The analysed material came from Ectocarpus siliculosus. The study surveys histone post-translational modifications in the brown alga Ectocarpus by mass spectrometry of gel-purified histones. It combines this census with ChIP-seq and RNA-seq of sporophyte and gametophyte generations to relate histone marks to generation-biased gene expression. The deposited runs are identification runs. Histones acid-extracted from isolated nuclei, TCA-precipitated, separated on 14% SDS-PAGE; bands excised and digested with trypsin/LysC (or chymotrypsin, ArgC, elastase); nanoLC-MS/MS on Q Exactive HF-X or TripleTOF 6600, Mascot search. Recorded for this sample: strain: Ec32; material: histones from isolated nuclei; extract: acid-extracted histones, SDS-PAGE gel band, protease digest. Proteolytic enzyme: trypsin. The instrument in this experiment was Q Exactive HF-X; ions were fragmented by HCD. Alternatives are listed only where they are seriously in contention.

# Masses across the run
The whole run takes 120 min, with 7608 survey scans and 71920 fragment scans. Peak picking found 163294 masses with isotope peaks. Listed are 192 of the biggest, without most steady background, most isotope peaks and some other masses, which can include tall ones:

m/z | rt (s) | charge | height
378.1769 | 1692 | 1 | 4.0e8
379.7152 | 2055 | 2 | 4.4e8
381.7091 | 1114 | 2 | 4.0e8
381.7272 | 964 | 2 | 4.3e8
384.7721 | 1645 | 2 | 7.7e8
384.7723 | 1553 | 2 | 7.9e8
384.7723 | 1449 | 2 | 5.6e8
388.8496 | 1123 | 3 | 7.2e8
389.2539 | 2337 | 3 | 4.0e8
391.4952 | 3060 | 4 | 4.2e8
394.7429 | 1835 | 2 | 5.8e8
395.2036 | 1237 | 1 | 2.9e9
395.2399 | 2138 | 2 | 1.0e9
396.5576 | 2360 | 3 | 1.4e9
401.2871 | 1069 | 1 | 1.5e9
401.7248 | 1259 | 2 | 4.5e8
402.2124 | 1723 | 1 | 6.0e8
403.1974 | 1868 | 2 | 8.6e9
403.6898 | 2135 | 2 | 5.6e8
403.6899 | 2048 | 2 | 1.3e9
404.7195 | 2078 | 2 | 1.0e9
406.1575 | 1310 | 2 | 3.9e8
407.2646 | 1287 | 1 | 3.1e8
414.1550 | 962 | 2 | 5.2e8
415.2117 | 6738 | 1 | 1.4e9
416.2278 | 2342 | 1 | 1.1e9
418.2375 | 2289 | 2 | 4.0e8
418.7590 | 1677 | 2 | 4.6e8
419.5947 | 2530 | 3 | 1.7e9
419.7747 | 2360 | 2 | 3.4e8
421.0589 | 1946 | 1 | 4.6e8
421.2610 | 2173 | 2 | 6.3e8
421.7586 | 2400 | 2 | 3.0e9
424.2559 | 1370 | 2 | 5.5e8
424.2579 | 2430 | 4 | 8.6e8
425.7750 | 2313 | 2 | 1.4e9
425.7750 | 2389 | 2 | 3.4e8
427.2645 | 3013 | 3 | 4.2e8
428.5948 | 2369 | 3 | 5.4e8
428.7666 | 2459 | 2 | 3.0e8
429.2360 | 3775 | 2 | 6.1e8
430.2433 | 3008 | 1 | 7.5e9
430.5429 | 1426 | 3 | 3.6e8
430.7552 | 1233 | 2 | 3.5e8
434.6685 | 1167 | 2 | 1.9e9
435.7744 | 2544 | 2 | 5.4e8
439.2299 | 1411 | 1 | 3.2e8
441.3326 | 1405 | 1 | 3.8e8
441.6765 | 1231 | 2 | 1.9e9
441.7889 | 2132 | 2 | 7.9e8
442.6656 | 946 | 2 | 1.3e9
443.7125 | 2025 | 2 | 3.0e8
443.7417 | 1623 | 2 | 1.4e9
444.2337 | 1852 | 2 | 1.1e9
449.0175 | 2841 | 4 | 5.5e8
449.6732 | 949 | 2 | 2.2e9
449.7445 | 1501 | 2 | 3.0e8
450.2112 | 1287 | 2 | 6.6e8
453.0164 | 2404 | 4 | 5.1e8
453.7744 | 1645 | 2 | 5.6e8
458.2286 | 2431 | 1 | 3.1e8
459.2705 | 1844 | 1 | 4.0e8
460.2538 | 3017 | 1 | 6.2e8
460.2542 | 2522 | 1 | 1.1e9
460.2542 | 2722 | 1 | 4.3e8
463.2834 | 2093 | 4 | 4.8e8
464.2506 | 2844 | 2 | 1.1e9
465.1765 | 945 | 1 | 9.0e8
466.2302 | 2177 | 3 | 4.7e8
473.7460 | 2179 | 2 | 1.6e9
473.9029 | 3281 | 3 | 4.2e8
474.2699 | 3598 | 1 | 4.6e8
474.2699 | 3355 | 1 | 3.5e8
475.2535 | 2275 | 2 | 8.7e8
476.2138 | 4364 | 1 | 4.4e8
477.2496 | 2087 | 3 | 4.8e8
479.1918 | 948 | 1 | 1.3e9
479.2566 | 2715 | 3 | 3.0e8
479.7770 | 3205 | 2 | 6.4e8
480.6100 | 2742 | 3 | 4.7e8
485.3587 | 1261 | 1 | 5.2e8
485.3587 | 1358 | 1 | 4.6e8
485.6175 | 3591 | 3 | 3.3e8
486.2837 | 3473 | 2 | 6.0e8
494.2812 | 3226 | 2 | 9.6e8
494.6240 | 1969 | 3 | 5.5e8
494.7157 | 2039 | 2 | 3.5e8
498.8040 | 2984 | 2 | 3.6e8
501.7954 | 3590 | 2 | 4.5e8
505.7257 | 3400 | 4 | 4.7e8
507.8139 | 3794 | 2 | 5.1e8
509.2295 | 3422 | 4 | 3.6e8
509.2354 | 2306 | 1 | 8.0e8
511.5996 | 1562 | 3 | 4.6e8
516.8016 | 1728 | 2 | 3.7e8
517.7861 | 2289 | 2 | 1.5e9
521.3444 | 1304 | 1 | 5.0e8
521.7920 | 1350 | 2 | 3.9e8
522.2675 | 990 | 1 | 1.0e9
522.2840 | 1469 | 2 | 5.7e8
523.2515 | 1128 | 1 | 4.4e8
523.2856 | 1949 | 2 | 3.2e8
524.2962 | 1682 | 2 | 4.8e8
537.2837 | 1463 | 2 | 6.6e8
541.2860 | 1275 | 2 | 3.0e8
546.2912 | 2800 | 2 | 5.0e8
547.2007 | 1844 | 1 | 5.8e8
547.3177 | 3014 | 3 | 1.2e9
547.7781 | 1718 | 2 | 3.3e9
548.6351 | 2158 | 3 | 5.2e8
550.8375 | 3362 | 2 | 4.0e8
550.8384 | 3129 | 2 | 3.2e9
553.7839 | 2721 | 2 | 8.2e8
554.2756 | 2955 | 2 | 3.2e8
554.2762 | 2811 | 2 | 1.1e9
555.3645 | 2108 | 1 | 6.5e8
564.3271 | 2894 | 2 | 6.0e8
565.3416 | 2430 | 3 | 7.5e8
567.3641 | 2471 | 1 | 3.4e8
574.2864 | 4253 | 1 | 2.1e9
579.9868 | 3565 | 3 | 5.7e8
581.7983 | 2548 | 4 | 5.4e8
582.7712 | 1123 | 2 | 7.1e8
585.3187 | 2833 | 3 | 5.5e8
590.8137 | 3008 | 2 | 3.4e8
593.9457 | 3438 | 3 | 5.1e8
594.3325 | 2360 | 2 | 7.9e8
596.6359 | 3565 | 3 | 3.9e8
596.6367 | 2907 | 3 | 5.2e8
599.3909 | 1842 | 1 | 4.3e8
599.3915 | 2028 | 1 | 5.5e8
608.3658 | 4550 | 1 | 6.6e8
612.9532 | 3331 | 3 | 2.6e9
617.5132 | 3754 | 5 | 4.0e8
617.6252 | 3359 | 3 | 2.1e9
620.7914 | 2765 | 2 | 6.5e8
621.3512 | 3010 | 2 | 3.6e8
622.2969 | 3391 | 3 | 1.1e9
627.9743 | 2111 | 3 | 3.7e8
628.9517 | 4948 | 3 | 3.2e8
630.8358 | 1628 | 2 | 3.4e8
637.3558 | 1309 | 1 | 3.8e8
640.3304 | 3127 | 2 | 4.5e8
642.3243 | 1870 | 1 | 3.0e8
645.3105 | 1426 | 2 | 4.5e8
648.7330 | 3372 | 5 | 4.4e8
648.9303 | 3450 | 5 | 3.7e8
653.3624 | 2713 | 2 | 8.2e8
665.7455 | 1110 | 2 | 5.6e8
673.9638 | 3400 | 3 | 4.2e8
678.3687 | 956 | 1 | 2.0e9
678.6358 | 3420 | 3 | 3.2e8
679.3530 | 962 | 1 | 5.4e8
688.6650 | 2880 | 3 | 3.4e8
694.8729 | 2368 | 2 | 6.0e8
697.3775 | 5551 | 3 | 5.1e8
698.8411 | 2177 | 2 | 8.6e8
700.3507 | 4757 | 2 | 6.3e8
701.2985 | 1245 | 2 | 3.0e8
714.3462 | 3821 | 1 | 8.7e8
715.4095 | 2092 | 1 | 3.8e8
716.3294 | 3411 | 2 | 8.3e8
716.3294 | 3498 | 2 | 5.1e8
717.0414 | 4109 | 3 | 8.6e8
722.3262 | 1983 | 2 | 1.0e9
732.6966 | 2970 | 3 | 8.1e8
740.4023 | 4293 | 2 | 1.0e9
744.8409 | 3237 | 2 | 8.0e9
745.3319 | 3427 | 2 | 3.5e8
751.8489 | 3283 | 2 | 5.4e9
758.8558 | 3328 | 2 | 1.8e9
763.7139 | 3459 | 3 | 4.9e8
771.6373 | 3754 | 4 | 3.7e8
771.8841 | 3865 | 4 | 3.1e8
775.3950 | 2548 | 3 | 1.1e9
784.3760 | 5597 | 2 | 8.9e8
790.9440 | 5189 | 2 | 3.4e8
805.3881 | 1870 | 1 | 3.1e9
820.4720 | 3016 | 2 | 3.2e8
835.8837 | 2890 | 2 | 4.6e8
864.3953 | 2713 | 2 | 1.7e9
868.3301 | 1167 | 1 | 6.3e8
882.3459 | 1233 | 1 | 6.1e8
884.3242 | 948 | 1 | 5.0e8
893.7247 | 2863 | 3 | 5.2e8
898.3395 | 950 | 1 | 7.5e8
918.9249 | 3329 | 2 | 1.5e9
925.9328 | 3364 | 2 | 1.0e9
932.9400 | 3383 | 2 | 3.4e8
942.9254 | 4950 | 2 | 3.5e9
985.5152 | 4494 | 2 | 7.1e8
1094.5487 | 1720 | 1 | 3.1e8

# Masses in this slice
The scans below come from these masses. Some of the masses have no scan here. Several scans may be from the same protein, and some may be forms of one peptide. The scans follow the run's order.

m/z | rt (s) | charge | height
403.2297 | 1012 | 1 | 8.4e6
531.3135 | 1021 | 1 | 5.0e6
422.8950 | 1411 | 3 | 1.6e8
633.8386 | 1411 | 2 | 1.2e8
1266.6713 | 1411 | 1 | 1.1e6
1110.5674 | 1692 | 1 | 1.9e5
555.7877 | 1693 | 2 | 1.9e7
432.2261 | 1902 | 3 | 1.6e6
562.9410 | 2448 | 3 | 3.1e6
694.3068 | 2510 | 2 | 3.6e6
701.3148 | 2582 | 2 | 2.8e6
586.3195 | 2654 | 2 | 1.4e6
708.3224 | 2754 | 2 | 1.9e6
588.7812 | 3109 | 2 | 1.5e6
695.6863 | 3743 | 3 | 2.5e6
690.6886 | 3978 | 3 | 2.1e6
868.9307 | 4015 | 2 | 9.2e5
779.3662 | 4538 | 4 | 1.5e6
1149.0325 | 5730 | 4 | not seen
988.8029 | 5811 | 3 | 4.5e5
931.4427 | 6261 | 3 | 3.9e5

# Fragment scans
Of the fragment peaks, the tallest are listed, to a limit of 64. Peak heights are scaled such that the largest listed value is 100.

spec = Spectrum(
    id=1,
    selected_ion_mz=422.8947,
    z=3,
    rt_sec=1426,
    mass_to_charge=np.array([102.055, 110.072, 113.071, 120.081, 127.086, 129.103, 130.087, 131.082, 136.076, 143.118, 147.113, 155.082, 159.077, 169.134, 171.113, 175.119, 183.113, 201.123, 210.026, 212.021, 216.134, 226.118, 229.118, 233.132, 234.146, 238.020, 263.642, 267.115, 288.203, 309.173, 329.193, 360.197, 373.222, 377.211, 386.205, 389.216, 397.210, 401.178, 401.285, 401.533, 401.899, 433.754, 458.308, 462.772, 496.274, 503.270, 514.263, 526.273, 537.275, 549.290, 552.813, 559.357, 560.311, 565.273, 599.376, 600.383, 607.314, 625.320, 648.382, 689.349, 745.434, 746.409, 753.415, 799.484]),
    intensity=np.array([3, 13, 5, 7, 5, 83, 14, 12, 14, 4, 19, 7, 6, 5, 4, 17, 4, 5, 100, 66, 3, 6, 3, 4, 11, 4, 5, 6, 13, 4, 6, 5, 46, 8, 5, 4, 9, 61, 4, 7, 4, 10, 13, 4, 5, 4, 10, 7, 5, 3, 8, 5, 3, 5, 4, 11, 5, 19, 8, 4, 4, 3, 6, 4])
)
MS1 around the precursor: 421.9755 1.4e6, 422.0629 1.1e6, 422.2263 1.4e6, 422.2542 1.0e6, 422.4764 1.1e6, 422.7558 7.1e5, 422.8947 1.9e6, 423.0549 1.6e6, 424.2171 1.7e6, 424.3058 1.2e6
Putative IDs:
  REDIKEVYSK: firm
Source protein: 60S ribosomal protein L36 (Esi_0200_0017, D7FQH6)
Peak annotations: {"y1": 147.113, "y2": 234.146, "y3": 397.210, "y4": 496.274, "y5": 625.320, "y6": 753.415, "y6++": 377.211, "y7++": 433.754, "b3": 401.178, "b4": 514.263, "b6++": 386.205, "y1-H2O": 129.103, "y1-NH3": 130.087, "y2-H2O": 216.134, "y5-H2O": 607.314, "imm E": 102.055, "imm Y": 136.076}

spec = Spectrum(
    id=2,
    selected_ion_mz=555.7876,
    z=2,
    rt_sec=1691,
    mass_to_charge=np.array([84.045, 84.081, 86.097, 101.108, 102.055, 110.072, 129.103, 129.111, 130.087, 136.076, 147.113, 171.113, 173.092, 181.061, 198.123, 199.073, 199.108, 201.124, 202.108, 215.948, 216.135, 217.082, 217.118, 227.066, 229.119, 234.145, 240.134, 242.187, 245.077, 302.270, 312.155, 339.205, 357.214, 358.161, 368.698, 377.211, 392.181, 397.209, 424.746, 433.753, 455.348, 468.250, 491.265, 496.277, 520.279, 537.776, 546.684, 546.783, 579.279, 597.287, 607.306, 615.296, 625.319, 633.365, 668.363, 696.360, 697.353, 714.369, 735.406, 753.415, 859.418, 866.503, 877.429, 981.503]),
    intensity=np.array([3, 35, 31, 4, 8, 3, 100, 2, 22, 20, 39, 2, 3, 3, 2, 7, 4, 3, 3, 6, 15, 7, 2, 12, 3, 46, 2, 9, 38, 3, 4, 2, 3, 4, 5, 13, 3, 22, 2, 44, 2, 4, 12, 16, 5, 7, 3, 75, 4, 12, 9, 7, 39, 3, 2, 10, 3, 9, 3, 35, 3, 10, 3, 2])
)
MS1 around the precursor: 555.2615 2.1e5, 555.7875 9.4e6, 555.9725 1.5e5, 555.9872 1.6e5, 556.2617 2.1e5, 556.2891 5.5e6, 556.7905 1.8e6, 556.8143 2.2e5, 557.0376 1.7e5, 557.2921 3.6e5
Against scan 1, this peptide measures about 156.10 Da lighter. The peaks in common include that scan's y1, y2, y3, y4, y5, y6, y6++ and y7++. Moved by the same mass: scan 1's b3 to 245.077 (b2 here), b4 to 358.161 (b3 here).
Putative IDs:
  EDIKEVYSK: firm
Source protein: 60S ribosomal protein L36 (Esi_0200_0017, D7FQH6)
Peak annotations: {"y1": 147.113, "y2": 234.145, "y3": 397.209, "y4": 496.277, "y5": 625.319, "y6": 753.415, "y6++": 377.211, "y7": 866.503, "y7++": 433.753, "y8++": 491.265, "b2": 245.077, "b3": 358.161, "b5": 615.296, "b6": 714.369, "b7": 877.429, "y1-H2O": 129.103, "y1-NH3": 130.087, "y2-H2O": 216.135, "y2-NH3": 217.118, "y5-H2O": 607.306, "y6-H2O": 735.406, "y6-NH3++": 368.698, "y7-H2O++": 424.746, "b2-H2O": 227.066, "b4-H2O": 468.250, "b5-H2O": 597.287, "b6-H2O": 696.360, "b7-H2O": 859.418, "a1": 102.055, "a2": 217.082, "parent-H2O++": 546.783, "DI-CO internal": 201.124, "DI internal": 229.119, "IK internal": 242.187, "DIK internal": 357.214, "EVY internal": 392.181, "KEVY internal": 520.279, "imm E-H2O": 84.045, "imm K-NH3": 84.081, "imm L/I": 86.097, "imm K": 101.108, "imm Y": 136.076}

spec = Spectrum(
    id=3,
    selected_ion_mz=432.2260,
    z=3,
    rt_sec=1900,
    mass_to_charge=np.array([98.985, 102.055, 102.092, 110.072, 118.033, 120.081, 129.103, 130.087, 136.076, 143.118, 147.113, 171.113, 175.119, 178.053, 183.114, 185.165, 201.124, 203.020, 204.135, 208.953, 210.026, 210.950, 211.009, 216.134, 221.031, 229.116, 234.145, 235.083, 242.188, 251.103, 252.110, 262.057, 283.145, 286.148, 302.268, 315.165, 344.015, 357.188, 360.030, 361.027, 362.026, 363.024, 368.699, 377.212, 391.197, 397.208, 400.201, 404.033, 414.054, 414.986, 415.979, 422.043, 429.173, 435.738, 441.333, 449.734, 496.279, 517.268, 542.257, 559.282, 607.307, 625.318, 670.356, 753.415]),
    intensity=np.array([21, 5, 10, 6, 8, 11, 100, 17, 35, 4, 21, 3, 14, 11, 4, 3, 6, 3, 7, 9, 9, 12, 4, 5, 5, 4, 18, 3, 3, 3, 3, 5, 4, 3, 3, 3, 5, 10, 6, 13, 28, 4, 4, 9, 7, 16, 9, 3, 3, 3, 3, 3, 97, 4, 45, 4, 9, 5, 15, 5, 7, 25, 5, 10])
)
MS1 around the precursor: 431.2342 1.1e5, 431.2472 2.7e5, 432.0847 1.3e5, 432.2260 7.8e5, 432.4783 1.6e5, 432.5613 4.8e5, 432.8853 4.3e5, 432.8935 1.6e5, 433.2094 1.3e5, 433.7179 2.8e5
Compared with scan 1, this peptide measures about 27.99 Da heavier. Shared peaks include that scan's y1, y2, y3, y4, y5, y6 and y6++. Moved by the same mass, divided by the ion's charge: that scan's b3 to 429.173, b4 to 542.257, b6++ to 400.201.
Putative IDs:
  (fo)-REDIKEVYSK: fair
Source protein: 60S ribosomal protein L36 (Esi_0200_0017, D7FQH6), if the peptide is right
Peak annotations: {"y1": 147.113, "y2": 234.145, "y3": 397.208, "y4": 496.279, "y5": 625.318, "y6": 753.415, "y6++": 377.212, "b3": 429.173, "b4": 542.257, "b5": 670.356, "b6++": 400.201, "b7++": 449.734, "y1-H2O": 129.103, "y1-NH3": 130.087, "y2-H2O": 216.134, "y5-H2O": 607.307, "y6-NH3++": 368.699, "b6-H2O++": 391.197, "a2": 286.148, "IK internal": 242.188, "YS internal": 251.103, "imm E": 102.055, "imm Y": 136.076}

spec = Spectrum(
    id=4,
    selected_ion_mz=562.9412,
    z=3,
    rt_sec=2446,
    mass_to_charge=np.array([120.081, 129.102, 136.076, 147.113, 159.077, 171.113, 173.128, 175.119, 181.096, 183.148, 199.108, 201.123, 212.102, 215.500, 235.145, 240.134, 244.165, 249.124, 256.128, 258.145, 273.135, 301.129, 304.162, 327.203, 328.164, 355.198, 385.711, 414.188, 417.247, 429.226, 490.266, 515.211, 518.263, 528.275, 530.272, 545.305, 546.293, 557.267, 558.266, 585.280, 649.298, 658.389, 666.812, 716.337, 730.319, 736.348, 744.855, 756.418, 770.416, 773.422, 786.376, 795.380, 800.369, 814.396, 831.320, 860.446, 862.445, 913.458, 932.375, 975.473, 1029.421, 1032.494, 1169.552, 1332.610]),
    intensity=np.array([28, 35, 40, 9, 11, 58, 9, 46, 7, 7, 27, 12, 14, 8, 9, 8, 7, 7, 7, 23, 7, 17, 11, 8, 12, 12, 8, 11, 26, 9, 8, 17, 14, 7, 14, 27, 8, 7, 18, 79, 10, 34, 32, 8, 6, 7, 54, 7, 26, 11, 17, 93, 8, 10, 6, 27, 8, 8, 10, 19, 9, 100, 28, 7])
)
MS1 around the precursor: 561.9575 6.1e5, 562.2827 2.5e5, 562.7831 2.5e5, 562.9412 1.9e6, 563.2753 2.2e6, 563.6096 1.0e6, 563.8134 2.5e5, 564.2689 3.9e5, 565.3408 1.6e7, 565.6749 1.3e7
Putative IDs:
  PTGVYHGDSDLQLER: firm
Source protein: Tubulin beta chain (TUB, D8LIS2)
Peak annotations: {"y1": 175.119, "y2": 304.162, "y3": 417.247, "y4": 545.305, "y5": 658.389, "y6": 773.422, "y7": 860.446, "y8": 975.473, "y9": 1032.494, "y10": 1169.552, "y10++": 585.280, "y11": 1332.610, "y11++": 666.812, "y12++": 716.337, "y13++": 744.855, "y14++": 795.380, "b2": 199.108, "b3": 256.128, "b4": 355.198, "b5": 518.263, "b6++": 328.164, "b8++": 414.188, "b10": 1029.421, "b10++": 515.211, "y4-NH3": 528.275, "y13-NH3++": 736.348, "y14-H2O++": 786.376, "b2-H2O": 181.096, "a2": 171.113, "a4": 327.203, "a5": 490.266, "parent-NH3+++": 557.267, "TG internal": 159.077, "TGV-H2O internal": 240.134, "TGV internal": 258.145, "YH-CO internal": 273.135, "YH internal": 301.129, "imm Y": 136.076}

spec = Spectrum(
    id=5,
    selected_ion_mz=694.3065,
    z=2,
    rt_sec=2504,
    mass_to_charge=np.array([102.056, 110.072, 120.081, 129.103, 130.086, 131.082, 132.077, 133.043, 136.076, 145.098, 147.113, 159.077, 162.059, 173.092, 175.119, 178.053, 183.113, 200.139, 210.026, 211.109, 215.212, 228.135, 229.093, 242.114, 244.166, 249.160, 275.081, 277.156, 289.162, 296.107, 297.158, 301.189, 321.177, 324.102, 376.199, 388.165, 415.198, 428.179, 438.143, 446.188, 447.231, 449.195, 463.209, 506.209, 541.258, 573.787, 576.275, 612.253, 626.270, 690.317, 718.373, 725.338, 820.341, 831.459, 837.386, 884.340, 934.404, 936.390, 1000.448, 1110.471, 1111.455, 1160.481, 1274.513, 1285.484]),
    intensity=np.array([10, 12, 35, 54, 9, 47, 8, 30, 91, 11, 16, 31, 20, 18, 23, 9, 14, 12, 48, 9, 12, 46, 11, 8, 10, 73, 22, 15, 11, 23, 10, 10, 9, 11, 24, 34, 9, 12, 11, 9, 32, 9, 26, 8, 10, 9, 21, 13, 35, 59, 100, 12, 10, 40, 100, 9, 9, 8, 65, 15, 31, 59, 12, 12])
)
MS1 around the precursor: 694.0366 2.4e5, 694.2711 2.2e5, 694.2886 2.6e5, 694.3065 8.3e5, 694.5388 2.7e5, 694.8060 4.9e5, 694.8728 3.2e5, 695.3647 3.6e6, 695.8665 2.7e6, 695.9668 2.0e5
Putative IDs:
  INC(cam)YFNEASGGR: firm
Source protein: Tubulin beta chain (TUB, D8LIS2)
Peak annotations: {"y1": 175.119, "y3": 289.162, "y4": 376.199, "y5": 447.231, "y6": 576.275, "y7": 690.317, "y8": 837.386, "y9": 1000.448, "y10": 1160.481, "y11": 1274.513, "b2": 228.135, "b3": 388.165, "b2-NH3": 211.109, "a2": 200.139, "AS-CO internal": 131.082, "AS internal": 159.077, "NC(cam) internal": 275.081, "C(cam)Y-CO internal": 296.107, "C(cam)Y internal": 324.102, "NC(cam)Y internal": 438.143, "imm E": 102.056, "imm F": 120.081, "imm C(cam)": 133.043, "imm Y": 136.076}

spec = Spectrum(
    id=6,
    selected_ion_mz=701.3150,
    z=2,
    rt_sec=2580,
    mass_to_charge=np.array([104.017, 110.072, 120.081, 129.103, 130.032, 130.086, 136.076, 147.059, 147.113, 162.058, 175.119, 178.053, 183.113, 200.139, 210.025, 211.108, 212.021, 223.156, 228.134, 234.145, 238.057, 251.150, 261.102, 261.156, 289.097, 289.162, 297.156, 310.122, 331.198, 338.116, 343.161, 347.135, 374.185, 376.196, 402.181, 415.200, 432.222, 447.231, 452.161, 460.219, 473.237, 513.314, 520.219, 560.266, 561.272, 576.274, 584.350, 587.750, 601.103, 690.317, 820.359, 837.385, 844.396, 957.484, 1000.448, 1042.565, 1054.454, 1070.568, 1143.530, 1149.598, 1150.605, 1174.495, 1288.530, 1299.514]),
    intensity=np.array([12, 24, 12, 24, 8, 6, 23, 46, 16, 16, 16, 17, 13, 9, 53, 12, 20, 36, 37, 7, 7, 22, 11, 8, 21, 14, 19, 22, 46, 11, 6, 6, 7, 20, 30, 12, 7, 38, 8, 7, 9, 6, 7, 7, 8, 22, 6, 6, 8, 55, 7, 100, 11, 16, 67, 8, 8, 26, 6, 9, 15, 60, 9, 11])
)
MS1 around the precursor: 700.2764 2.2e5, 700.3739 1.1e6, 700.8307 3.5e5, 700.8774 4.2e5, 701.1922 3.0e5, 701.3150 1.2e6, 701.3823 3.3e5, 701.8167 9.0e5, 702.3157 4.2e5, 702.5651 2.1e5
Putative IDs:
  INC(cam)YFNEATGGR: tentative
Source protein: a variant or close relative of Tubulin beta chain (TUB, D8LIS2), if the peptide is right
Peak annotations: {"y1": 175.119, "y3": 289.162, "y10": 1174.495, "y10++": 587.750, "y11": 1288.530, "b2": 228.134, "b2-NH3": 211.108, "a2": 200.139, "imm F": 120.081, "imm Y": 136.076}

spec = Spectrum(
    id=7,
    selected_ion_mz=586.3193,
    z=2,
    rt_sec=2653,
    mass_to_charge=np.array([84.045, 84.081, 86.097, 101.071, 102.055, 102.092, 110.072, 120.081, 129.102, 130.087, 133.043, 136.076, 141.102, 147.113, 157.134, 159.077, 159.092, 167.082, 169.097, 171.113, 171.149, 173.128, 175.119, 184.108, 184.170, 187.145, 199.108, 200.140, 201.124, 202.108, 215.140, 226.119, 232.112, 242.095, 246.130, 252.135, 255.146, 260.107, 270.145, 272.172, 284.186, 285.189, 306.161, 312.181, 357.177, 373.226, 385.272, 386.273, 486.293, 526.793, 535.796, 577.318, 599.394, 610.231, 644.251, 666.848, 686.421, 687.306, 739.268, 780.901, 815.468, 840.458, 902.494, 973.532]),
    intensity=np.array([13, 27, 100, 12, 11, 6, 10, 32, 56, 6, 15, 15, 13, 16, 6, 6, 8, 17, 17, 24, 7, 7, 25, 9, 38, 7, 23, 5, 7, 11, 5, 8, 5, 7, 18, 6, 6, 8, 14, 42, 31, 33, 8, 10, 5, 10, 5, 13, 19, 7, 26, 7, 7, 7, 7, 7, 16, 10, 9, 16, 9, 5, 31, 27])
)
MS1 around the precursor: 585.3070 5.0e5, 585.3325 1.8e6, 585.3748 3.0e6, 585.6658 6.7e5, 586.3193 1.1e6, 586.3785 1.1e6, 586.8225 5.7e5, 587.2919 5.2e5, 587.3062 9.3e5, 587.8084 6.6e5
Putative IDs:
  TPASESLLTPR: firm
Source protein: Magnesium-protoporphyrin IX monomethyl ester [oxidative] cyclase (acsF, D1J762)
Peak annotations: {"y1": 175.119, "y2": 272.172, "y5": 599.394, "y6": 686.421, "y7": 815.468, "y8": 902.494, "y9": 973.532, "y10++": 535.796, "b2": 199.108, "b3": 270.145, "b4": 357.177, "y2-NH3": 255.146, "y10-H2O++": 526.793, "b3-H2O": 252.135, "a2": 171.113, "parent-H2O++": 577.318, "imm E-H2O": 84.045, "imm L/I": 86.097, "imm E": 102.055}

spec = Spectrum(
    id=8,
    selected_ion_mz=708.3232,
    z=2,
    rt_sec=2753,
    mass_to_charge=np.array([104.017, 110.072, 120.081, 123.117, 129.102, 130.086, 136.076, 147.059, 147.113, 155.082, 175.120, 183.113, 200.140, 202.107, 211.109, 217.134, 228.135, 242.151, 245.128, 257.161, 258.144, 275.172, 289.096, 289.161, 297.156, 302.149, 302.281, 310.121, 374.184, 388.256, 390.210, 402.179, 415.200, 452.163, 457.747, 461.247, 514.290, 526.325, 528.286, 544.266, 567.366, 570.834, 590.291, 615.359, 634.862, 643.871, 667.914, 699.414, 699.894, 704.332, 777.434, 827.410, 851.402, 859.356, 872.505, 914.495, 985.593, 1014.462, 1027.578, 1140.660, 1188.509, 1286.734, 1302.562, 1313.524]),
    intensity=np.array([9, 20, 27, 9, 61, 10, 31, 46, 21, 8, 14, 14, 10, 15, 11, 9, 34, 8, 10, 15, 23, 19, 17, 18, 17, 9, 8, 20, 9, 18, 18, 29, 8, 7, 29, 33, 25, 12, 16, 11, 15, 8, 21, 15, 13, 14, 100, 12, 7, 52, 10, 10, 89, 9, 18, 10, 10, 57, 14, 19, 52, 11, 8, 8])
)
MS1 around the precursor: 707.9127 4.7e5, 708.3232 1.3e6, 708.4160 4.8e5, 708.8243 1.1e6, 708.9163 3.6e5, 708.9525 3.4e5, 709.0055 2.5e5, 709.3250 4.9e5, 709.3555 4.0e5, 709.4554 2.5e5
Putative IDs:
  INC(pam)YFNEATGGR: good
Source protein: a variant or close relative of Tubulin beta chain (TUB, D8LIS2)
Peak annotations: {"y1": 175.120, "y3": 289.161, "y4": 390.210, "y5": 461.247, "y6": 590.291, "y7": 704.332, "y8": 851.402, "y9": 1014.462, "y10": 1188.509, "y11": 1302.562, "b2": 228.135, "b3": 402.179, "b2-NH3": 211.109, "a2": 200.140, "a3": 374.184, "NC(pam)Y internal": 452.163, "imm F": 120.081, "imm Y": 136.076}

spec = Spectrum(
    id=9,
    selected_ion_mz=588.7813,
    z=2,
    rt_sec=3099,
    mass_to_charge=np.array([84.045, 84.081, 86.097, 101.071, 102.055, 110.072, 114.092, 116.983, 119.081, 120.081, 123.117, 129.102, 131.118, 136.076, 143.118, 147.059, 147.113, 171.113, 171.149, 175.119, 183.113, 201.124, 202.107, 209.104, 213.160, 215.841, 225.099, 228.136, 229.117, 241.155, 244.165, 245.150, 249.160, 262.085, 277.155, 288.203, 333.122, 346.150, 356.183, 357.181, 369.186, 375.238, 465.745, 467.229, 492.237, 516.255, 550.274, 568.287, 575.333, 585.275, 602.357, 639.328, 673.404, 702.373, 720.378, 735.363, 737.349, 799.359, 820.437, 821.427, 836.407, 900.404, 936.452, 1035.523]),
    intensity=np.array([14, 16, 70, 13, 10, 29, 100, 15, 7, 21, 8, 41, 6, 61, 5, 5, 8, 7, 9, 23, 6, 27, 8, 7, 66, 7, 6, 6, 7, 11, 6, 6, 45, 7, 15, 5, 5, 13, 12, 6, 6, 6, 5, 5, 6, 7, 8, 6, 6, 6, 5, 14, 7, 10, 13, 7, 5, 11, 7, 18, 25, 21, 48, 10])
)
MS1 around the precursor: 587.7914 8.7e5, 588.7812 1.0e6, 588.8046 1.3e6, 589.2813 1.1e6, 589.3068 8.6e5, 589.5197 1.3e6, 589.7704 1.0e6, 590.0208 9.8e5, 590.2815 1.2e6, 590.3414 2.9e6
Putative IDs:
  YLTC(cam)AVM(ox)FR: firm
Source protein: Tubulin beta chain (TUB, D8LIS2)
Peak annotations: {"y1": 175.119, "y4": 568.287, "y5": 639.328, "y6": 799.359, "y7": 900.404, "b2": 277.155, "y5-CH4SO": 575.333, "y6-CH4SO": 735.363, "y7-CH4SO": 836.407, "a2": 249.160, "TC(cam)A internal": 333.122, "imm L/I": 86.097, "imm F": 120.081, "imm Y": 136.076}

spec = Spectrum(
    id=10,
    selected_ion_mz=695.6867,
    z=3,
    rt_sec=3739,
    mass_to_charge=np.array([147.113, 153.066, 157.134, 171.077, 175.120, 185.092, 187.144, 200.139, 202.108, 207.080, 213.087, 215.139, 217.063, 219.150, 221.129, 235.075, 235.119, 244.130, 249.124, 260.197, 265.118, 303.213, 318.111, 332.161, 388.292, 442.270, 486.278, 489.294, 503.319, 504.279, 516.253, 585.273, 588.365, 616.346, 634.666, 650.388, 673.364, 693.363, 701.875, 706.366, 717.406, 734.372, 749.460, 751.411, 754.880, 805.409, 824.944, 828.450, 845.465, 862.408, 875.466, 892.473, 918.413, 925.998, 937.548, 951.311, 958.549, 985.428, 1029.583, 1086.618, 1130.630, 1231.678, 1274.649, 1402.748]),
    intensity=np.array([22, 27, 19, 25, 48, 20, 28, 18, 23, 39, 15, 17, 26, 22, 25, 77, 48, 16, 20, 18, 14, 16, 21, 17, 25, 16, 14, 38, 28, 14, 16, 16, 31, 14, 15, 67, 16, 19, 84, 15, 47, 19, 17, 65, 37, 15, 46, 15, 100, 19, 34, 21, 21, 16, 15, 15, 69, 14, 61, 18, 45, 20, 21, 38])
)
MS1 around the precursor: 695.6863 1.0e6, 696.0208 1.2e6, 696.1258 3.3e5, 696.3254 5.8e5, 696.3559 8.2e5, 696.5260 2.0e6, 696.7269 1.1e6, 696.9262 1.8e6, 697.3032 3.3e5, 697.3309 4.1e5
Putative IDs:
  M(ox)STTFVGNTTAIQEVWKR: firm
Source protein: Tubulin beta chain (TUB, D8LIS2)
Peak annotations: {"y1": 175.120, "y2": 303.213, "y3": 489.294, "y4": 588.365, "y5": 717.406, "y6": 845.465, "y7": 958.549, "y8": 1029.583, "y9": 1130.630, "y10": 1231.678, "y10++": 616.346, "y11++": 673.364, "y12": 1402.748, "y12++": 701.875, "y13++": 751.411, "y14++": 824.944, "y15++": 875.466, "y16++": 925.998, "b2": 235.075, "y12-NH3++": 693.363, "b2-CH4SO": 171.077, "b2-H2O": 217.063, "b3-H2O": 318.111, "a2": 207.080, "TF-CO internal": 221.129, "TF internal": 249.124}

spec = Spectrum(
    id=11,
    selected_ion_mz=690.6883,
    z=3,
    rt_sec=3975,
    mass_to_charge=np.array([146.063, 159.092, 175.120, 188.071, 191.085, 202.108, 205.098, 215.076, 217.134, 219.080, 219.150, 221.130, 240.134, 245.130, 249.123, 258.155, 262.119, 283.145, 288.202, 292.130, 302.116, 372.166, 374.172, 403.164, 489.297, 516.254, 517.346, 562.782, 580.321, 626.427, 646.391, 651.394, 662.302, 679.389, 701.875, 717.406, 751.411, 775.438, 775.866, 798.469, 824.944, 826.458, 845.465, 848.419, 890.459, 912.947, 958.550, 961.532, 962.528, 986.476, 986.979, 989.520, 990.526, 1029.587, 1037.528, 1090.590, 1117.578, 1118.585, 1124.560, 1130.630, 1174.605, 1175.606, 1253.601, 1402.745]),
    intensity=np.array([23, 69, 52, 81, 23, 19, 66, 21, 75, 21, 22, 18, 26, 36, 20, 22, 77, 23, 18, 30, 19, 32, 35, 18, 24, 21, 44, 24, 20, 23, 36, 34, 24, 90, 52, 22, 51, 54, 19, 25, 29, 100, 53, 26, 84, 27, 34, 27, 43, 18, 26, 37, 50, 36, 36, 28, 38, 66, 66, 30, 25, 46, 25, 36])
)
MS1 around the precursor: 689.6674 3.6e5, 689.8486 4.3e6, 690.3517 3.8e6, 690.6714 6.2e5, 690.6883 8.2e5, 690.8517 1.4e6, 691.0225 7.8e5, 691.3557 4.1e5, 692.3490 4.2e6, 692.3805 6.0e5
Putative IDs:
  MSTTFVGNTTAIQEVWKR with an M+1 precursor: firm
Source protein: Tubulin beta chain (TUB, D8LIS2)
Peak annotations: {"y1": 175.120, "y3": 489.297, "y5": 717.406, "y6": 845.465, "y7": 958.550, "y8": 1029.587, "y9": 1130.630, "y12": 1402.745, "y12++": 701.875, "y13++": 751.411, "y14++": 824.944, "b2": 219.080, "b3-H2O": 302.116, "b4-H2O": 403.164, "a2": 191.085, "a3": 292.130, "imm W": 159.092}

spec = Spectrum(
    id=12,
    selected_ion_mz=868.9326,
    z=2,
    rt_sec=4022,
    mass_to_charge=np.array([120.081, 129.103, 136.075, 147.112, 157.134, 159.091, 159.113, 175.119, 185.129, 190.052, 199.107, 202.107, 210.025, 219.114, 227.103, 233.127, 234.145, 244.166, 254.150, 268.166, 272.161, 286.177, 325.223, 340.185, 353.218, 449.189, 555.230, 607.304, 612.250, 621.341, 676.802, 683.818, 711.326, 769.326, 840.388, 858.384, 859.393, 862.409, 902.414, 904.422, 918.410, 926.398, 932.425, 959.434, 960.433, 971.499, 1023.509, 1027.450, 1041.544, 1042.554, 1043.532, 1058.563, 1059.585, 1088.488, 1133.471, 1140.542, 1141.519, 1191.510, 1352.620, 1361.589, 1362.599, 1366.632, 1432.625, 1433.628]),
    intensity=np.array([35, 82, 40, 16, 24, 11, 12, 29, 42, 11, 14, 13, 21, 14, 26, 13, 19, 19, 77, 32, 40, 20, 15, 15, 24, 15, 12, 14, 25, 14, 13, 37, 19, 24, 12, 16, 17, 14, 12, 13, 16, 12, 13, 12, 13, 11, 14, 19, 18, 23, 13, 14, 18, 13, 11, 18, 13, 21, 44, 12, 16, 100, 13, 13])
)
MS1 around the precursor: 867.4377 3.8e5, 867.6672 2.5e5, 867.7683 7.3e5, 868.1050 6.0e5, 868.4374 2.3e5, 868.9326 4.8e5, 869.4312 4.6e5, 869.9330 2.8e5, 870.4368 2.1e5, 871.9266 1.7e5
Putative IDs:
  ALSVPELTQQC(pam)FDSK: fair
Source protein: Tubulin beta chain (TUB, D8LIS2), if the peptide is right
Peak annotations: {"y1": 147.112, "y2": 234.145, "y7": 926.398, "y8": 1027.450, "y9": 1140.542, "y11": 1366.632, "y11++": 683.818, "b2": 185.129, "b3": 272.161, "y1-H2O": 129.103, "b3-H2O": 254.150, "b4-H2O": 353.218, "a2": 157.134, "a3": 244.166, "PEL internal": 340.185, "imm F": 120.081}

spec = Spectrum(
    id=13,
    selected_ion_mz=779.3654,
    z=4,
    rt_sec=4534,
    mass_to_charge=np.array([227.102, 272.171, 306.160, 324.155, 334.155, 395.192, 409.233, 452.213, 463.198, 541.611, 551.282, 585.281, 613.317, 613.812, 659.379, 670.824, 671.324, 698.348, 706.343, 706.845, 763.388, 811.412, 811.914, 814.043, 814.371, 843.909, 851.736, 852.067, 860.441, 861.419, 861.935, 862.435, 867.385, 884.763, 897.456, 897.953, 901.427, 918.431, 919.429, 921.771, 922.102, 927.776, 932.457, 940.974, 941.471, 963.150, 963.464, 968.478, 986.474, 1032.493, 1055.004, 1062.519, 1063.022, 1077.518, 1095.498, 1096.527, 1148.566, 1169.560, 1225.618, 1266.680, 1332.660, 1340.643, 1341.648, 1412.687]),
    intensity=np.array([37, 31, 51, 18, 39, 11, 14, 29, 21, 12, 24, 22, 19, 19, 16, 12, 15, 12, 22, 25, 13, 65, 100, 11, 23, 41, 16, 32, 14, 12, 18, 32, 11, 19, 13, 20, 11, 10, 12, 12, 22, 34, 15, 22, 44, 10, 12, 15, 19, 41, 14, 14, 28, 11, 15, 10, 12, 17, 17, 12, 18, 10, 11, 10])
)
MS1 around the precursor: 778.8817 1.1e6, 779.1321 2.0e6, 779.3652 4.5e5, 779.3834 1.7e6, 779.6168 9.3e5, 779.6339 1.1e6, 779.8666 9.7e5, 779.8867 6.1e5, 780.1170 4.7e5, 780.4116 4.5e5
Relative to scan 4, this peptide measures about 1427.63 Da heavier. Recurring here: that scan's y7, y9, y10 and y10++.
Putative IDs:
  FWEVISDEHGIDPTGVYHGDSDLQLER: good
Source protein: Tubulin beta chain (TUB, D8LIS2)
Peak annotations: {"y7": 860.441, "y9": 1032.493, "y10": 1169.560, "y10++": 585.281, "y15++": 843.909, "y16++": 901.427, "y18++": 986.474, "y19++": 1055.004, "y22+++": 814.043, "y23+++": 851.736, "y24+++": 884.763, "y25+++": 927.776, "b2": 334.155, "b3": 463.198, "a2": 306.160, "y22+++ isotope": 814.371, "y23+++ isotope": 852.067}

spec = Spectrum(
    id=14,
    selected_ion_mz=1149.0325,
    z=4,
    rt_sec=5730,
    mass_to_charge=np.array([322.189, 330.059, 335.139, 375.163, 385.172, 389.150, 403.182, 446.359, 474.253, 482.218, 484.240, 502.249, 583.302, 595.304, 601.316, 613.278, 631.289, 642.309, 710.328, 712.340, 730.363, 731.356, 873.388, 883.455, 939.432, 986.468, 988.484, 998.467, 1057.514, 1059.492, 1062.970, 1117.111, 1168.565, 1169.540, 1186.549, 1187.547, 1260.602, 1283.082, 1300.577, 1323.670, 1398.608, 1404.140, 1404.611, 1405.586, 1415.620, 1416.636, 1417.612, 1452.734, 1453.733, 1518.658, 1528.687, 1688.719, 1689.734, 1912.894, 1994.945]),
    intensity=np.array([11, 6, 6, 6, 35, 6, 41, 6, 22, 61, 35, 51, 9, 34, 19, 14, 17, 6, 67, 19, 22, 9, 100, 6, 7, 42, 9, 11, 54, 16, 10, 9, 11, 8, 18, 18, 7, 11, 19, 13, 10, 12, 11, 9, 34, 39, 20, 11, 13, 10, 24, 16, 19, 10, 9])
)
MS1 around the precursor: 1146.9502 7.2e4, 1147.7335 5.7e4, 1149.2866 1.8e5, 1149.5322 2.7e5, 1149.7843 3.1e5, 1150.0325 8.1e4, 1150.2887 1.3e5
Putative IDs:
  VSDTVVEPYNATLSVHQLVENADQC(cam)FM(ox)LDNEALYDIC(cam)FR with an M+1 precursor: good
Source protein: a variant or close relative of Tubulin beta chain (TUB, D8LIS2)
Peak annotations: {"y2": 322.189, "y3": 482.218, "y4": 595.304, "y5": 710.328, "y6": 873.388, "y7": 986.468, "y8": 1057.514, "y9": 1186.549, "y10": 1300.577, "y11": 1415.620, "y12": 1528.687, "b4": 403.182, "b5": 502.249, "b6": 601.316, "b7": 730.363, "y9-H2O": 1168.565, "y9-NH3": 1169.540, "y11-NH3": 1398.608, "b4-H2O": 385.172, "b5-H2O": 484.240, "b6-H2O": 583.302, "b7-H2O": 712.340, "a5": 474.253, "PYN internal": 375.163, "DIC(cam) internal": 389.150, "y9 isotope": 1187.547, "y11 isotope": 1416.636}

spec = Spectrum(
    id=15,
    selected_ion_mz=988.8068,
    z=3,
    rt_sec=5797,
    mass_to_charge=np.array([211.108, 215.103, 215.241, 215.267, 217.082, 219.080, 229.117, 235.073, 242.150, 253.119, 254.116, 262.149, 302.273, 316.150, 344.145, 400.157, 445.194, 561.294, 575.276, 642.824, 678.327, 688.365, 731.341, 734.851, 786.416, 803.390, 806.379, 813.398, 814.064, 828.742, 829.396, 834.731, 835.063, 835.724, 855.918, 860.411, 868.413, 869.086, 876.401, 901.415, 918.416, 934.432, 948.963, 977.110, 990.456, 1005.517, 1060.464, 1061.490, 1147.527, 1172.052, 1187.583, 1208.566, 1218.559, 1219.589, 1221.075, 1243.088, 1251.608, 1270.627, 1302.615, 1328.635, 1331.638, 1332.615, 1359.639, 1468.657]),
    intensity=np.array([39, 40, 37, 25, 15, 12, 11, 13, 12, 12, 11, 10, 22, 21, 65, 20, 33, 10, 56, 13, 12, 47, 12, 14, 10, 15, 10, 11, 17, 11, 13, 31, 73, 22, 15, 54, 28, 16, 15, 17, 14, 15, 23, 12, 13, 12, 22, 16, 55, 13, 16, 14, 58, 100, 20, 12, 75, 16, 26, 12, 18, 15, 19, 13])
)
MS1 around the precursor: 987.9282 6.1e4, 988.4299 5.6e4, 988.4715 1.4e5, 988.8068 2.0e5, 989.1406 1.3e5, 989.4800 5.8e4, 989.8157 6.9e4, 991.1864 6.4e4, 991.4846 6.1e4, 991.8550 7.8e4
Putative IDs: no confident match

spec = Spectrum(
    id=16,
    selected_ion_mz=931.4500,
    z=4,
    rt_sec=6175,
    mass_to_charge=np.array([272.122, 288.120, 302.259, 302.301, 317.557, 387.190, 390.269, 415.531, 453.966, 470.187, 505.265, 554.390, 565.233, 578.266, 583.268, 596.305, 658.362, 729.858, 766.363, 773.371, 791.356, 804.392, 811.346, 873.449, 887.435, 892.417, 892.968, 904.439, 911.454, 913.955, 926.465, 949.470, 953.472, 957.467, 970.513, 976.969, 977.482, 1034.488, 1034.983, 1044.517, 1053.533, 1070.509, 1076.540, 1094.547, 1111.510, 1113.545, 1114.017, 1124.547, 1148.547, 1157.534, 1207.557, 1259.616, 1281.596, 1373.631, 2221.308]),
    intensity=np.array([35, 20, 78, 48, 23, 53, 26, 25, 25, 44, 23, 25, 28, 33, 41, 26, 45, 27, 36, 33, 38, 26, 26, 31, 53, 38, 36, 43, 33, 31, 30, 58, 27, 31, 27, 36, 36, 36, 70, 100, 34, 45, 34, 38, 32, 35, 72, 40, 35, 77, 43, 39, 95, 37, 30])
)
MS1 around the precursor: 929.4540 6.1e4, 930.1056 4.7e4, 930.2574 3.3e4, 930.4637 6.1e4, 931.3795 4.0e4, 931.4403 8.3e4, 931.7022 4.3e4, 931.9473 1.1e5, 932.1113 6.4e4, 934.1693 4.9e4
Putative IDs: no confident match

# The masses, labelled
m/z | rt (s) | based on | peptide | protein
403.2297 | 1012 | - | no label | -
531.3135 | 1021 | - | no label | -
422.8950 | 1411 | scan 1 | REDIKEVYSK | 60S ribosomal protein L36 (D7FQH6)
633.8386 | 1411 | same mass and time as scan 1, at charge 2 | REDIKEVYSK | 60S ribosomal protein L36 (D7FQH6)
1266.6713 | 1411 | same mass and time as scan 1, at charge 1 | REDIKEVYSK | 60S ribosomal protein L36 (D7FQH6)
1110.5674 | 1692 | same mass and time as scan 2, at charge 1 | EDIKEVYSK | 60S ribosomal protein L36 (D7FQH6)
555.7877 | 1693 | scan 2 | EDIKEVYSK | 60S ribosomal protein L36 (D7FQH6)
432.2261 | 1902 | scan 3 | (fo)-REDIKEVYSK (uncertain) | 60S ribosomal protein L36 (D7FQH6), if the peptide is right
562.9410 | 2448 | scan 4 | PTGVYHGDSDLQLER | TUB
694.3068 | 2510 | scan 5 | INC(cam)YFNEASGGR | TUB
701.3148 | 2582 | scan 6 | INC(cam)YFNEATGGR (only a guess) | a variant or close relative of TUB, if the peptide is right
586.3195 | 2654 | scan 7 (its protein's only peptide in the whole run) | TPASESLLTPR | acsF (rests on one peptide)
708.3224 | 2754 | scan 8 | INC(pam)YFNEATGGR | a variant or close relative of TUB
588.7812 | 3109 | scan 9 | YLTC(cam)AVM(ox)FR | TUB
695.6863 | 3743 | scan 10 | M(ox)STTFVGNTTAIQEVWKR | TUB
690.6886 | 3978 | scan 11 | MSTTFVGNTTAIQEVWKR with an M+1 precursor | TUB
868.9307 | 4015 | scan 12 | ALSVPELTQQC(pam)FDSK (uncertain) | TUB, if the peptide is right
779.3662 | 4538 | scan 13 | FWEVISDEHGIDPTGVYHGDSDLQLER | TUB
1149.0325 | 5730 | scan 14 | VSDTVVEPYNATLSVHQLVENADQC(cam)FM(ox)LDNEALYDIC(cam)FR with an M+1 precursor | a variant or close relative of TUB
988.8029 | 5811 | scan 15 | no label | -
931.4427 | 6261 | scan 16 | no label | -

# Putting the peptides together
- Scans 1 and 2: 2 peptides of 60S ribosomal protein L36 (Esi_0200_0017, D7FQH6). These scans cover residues 87-96 of its 104 residues. Scan 3 may belong here too.
- Scans 4, 5, 8, 9, 10, 11, 13 and 14: 7 peptides of Tubulin beta chain (TUB, D8LIS2) or of its close relatives. Scans 6 and 12 may belong here too.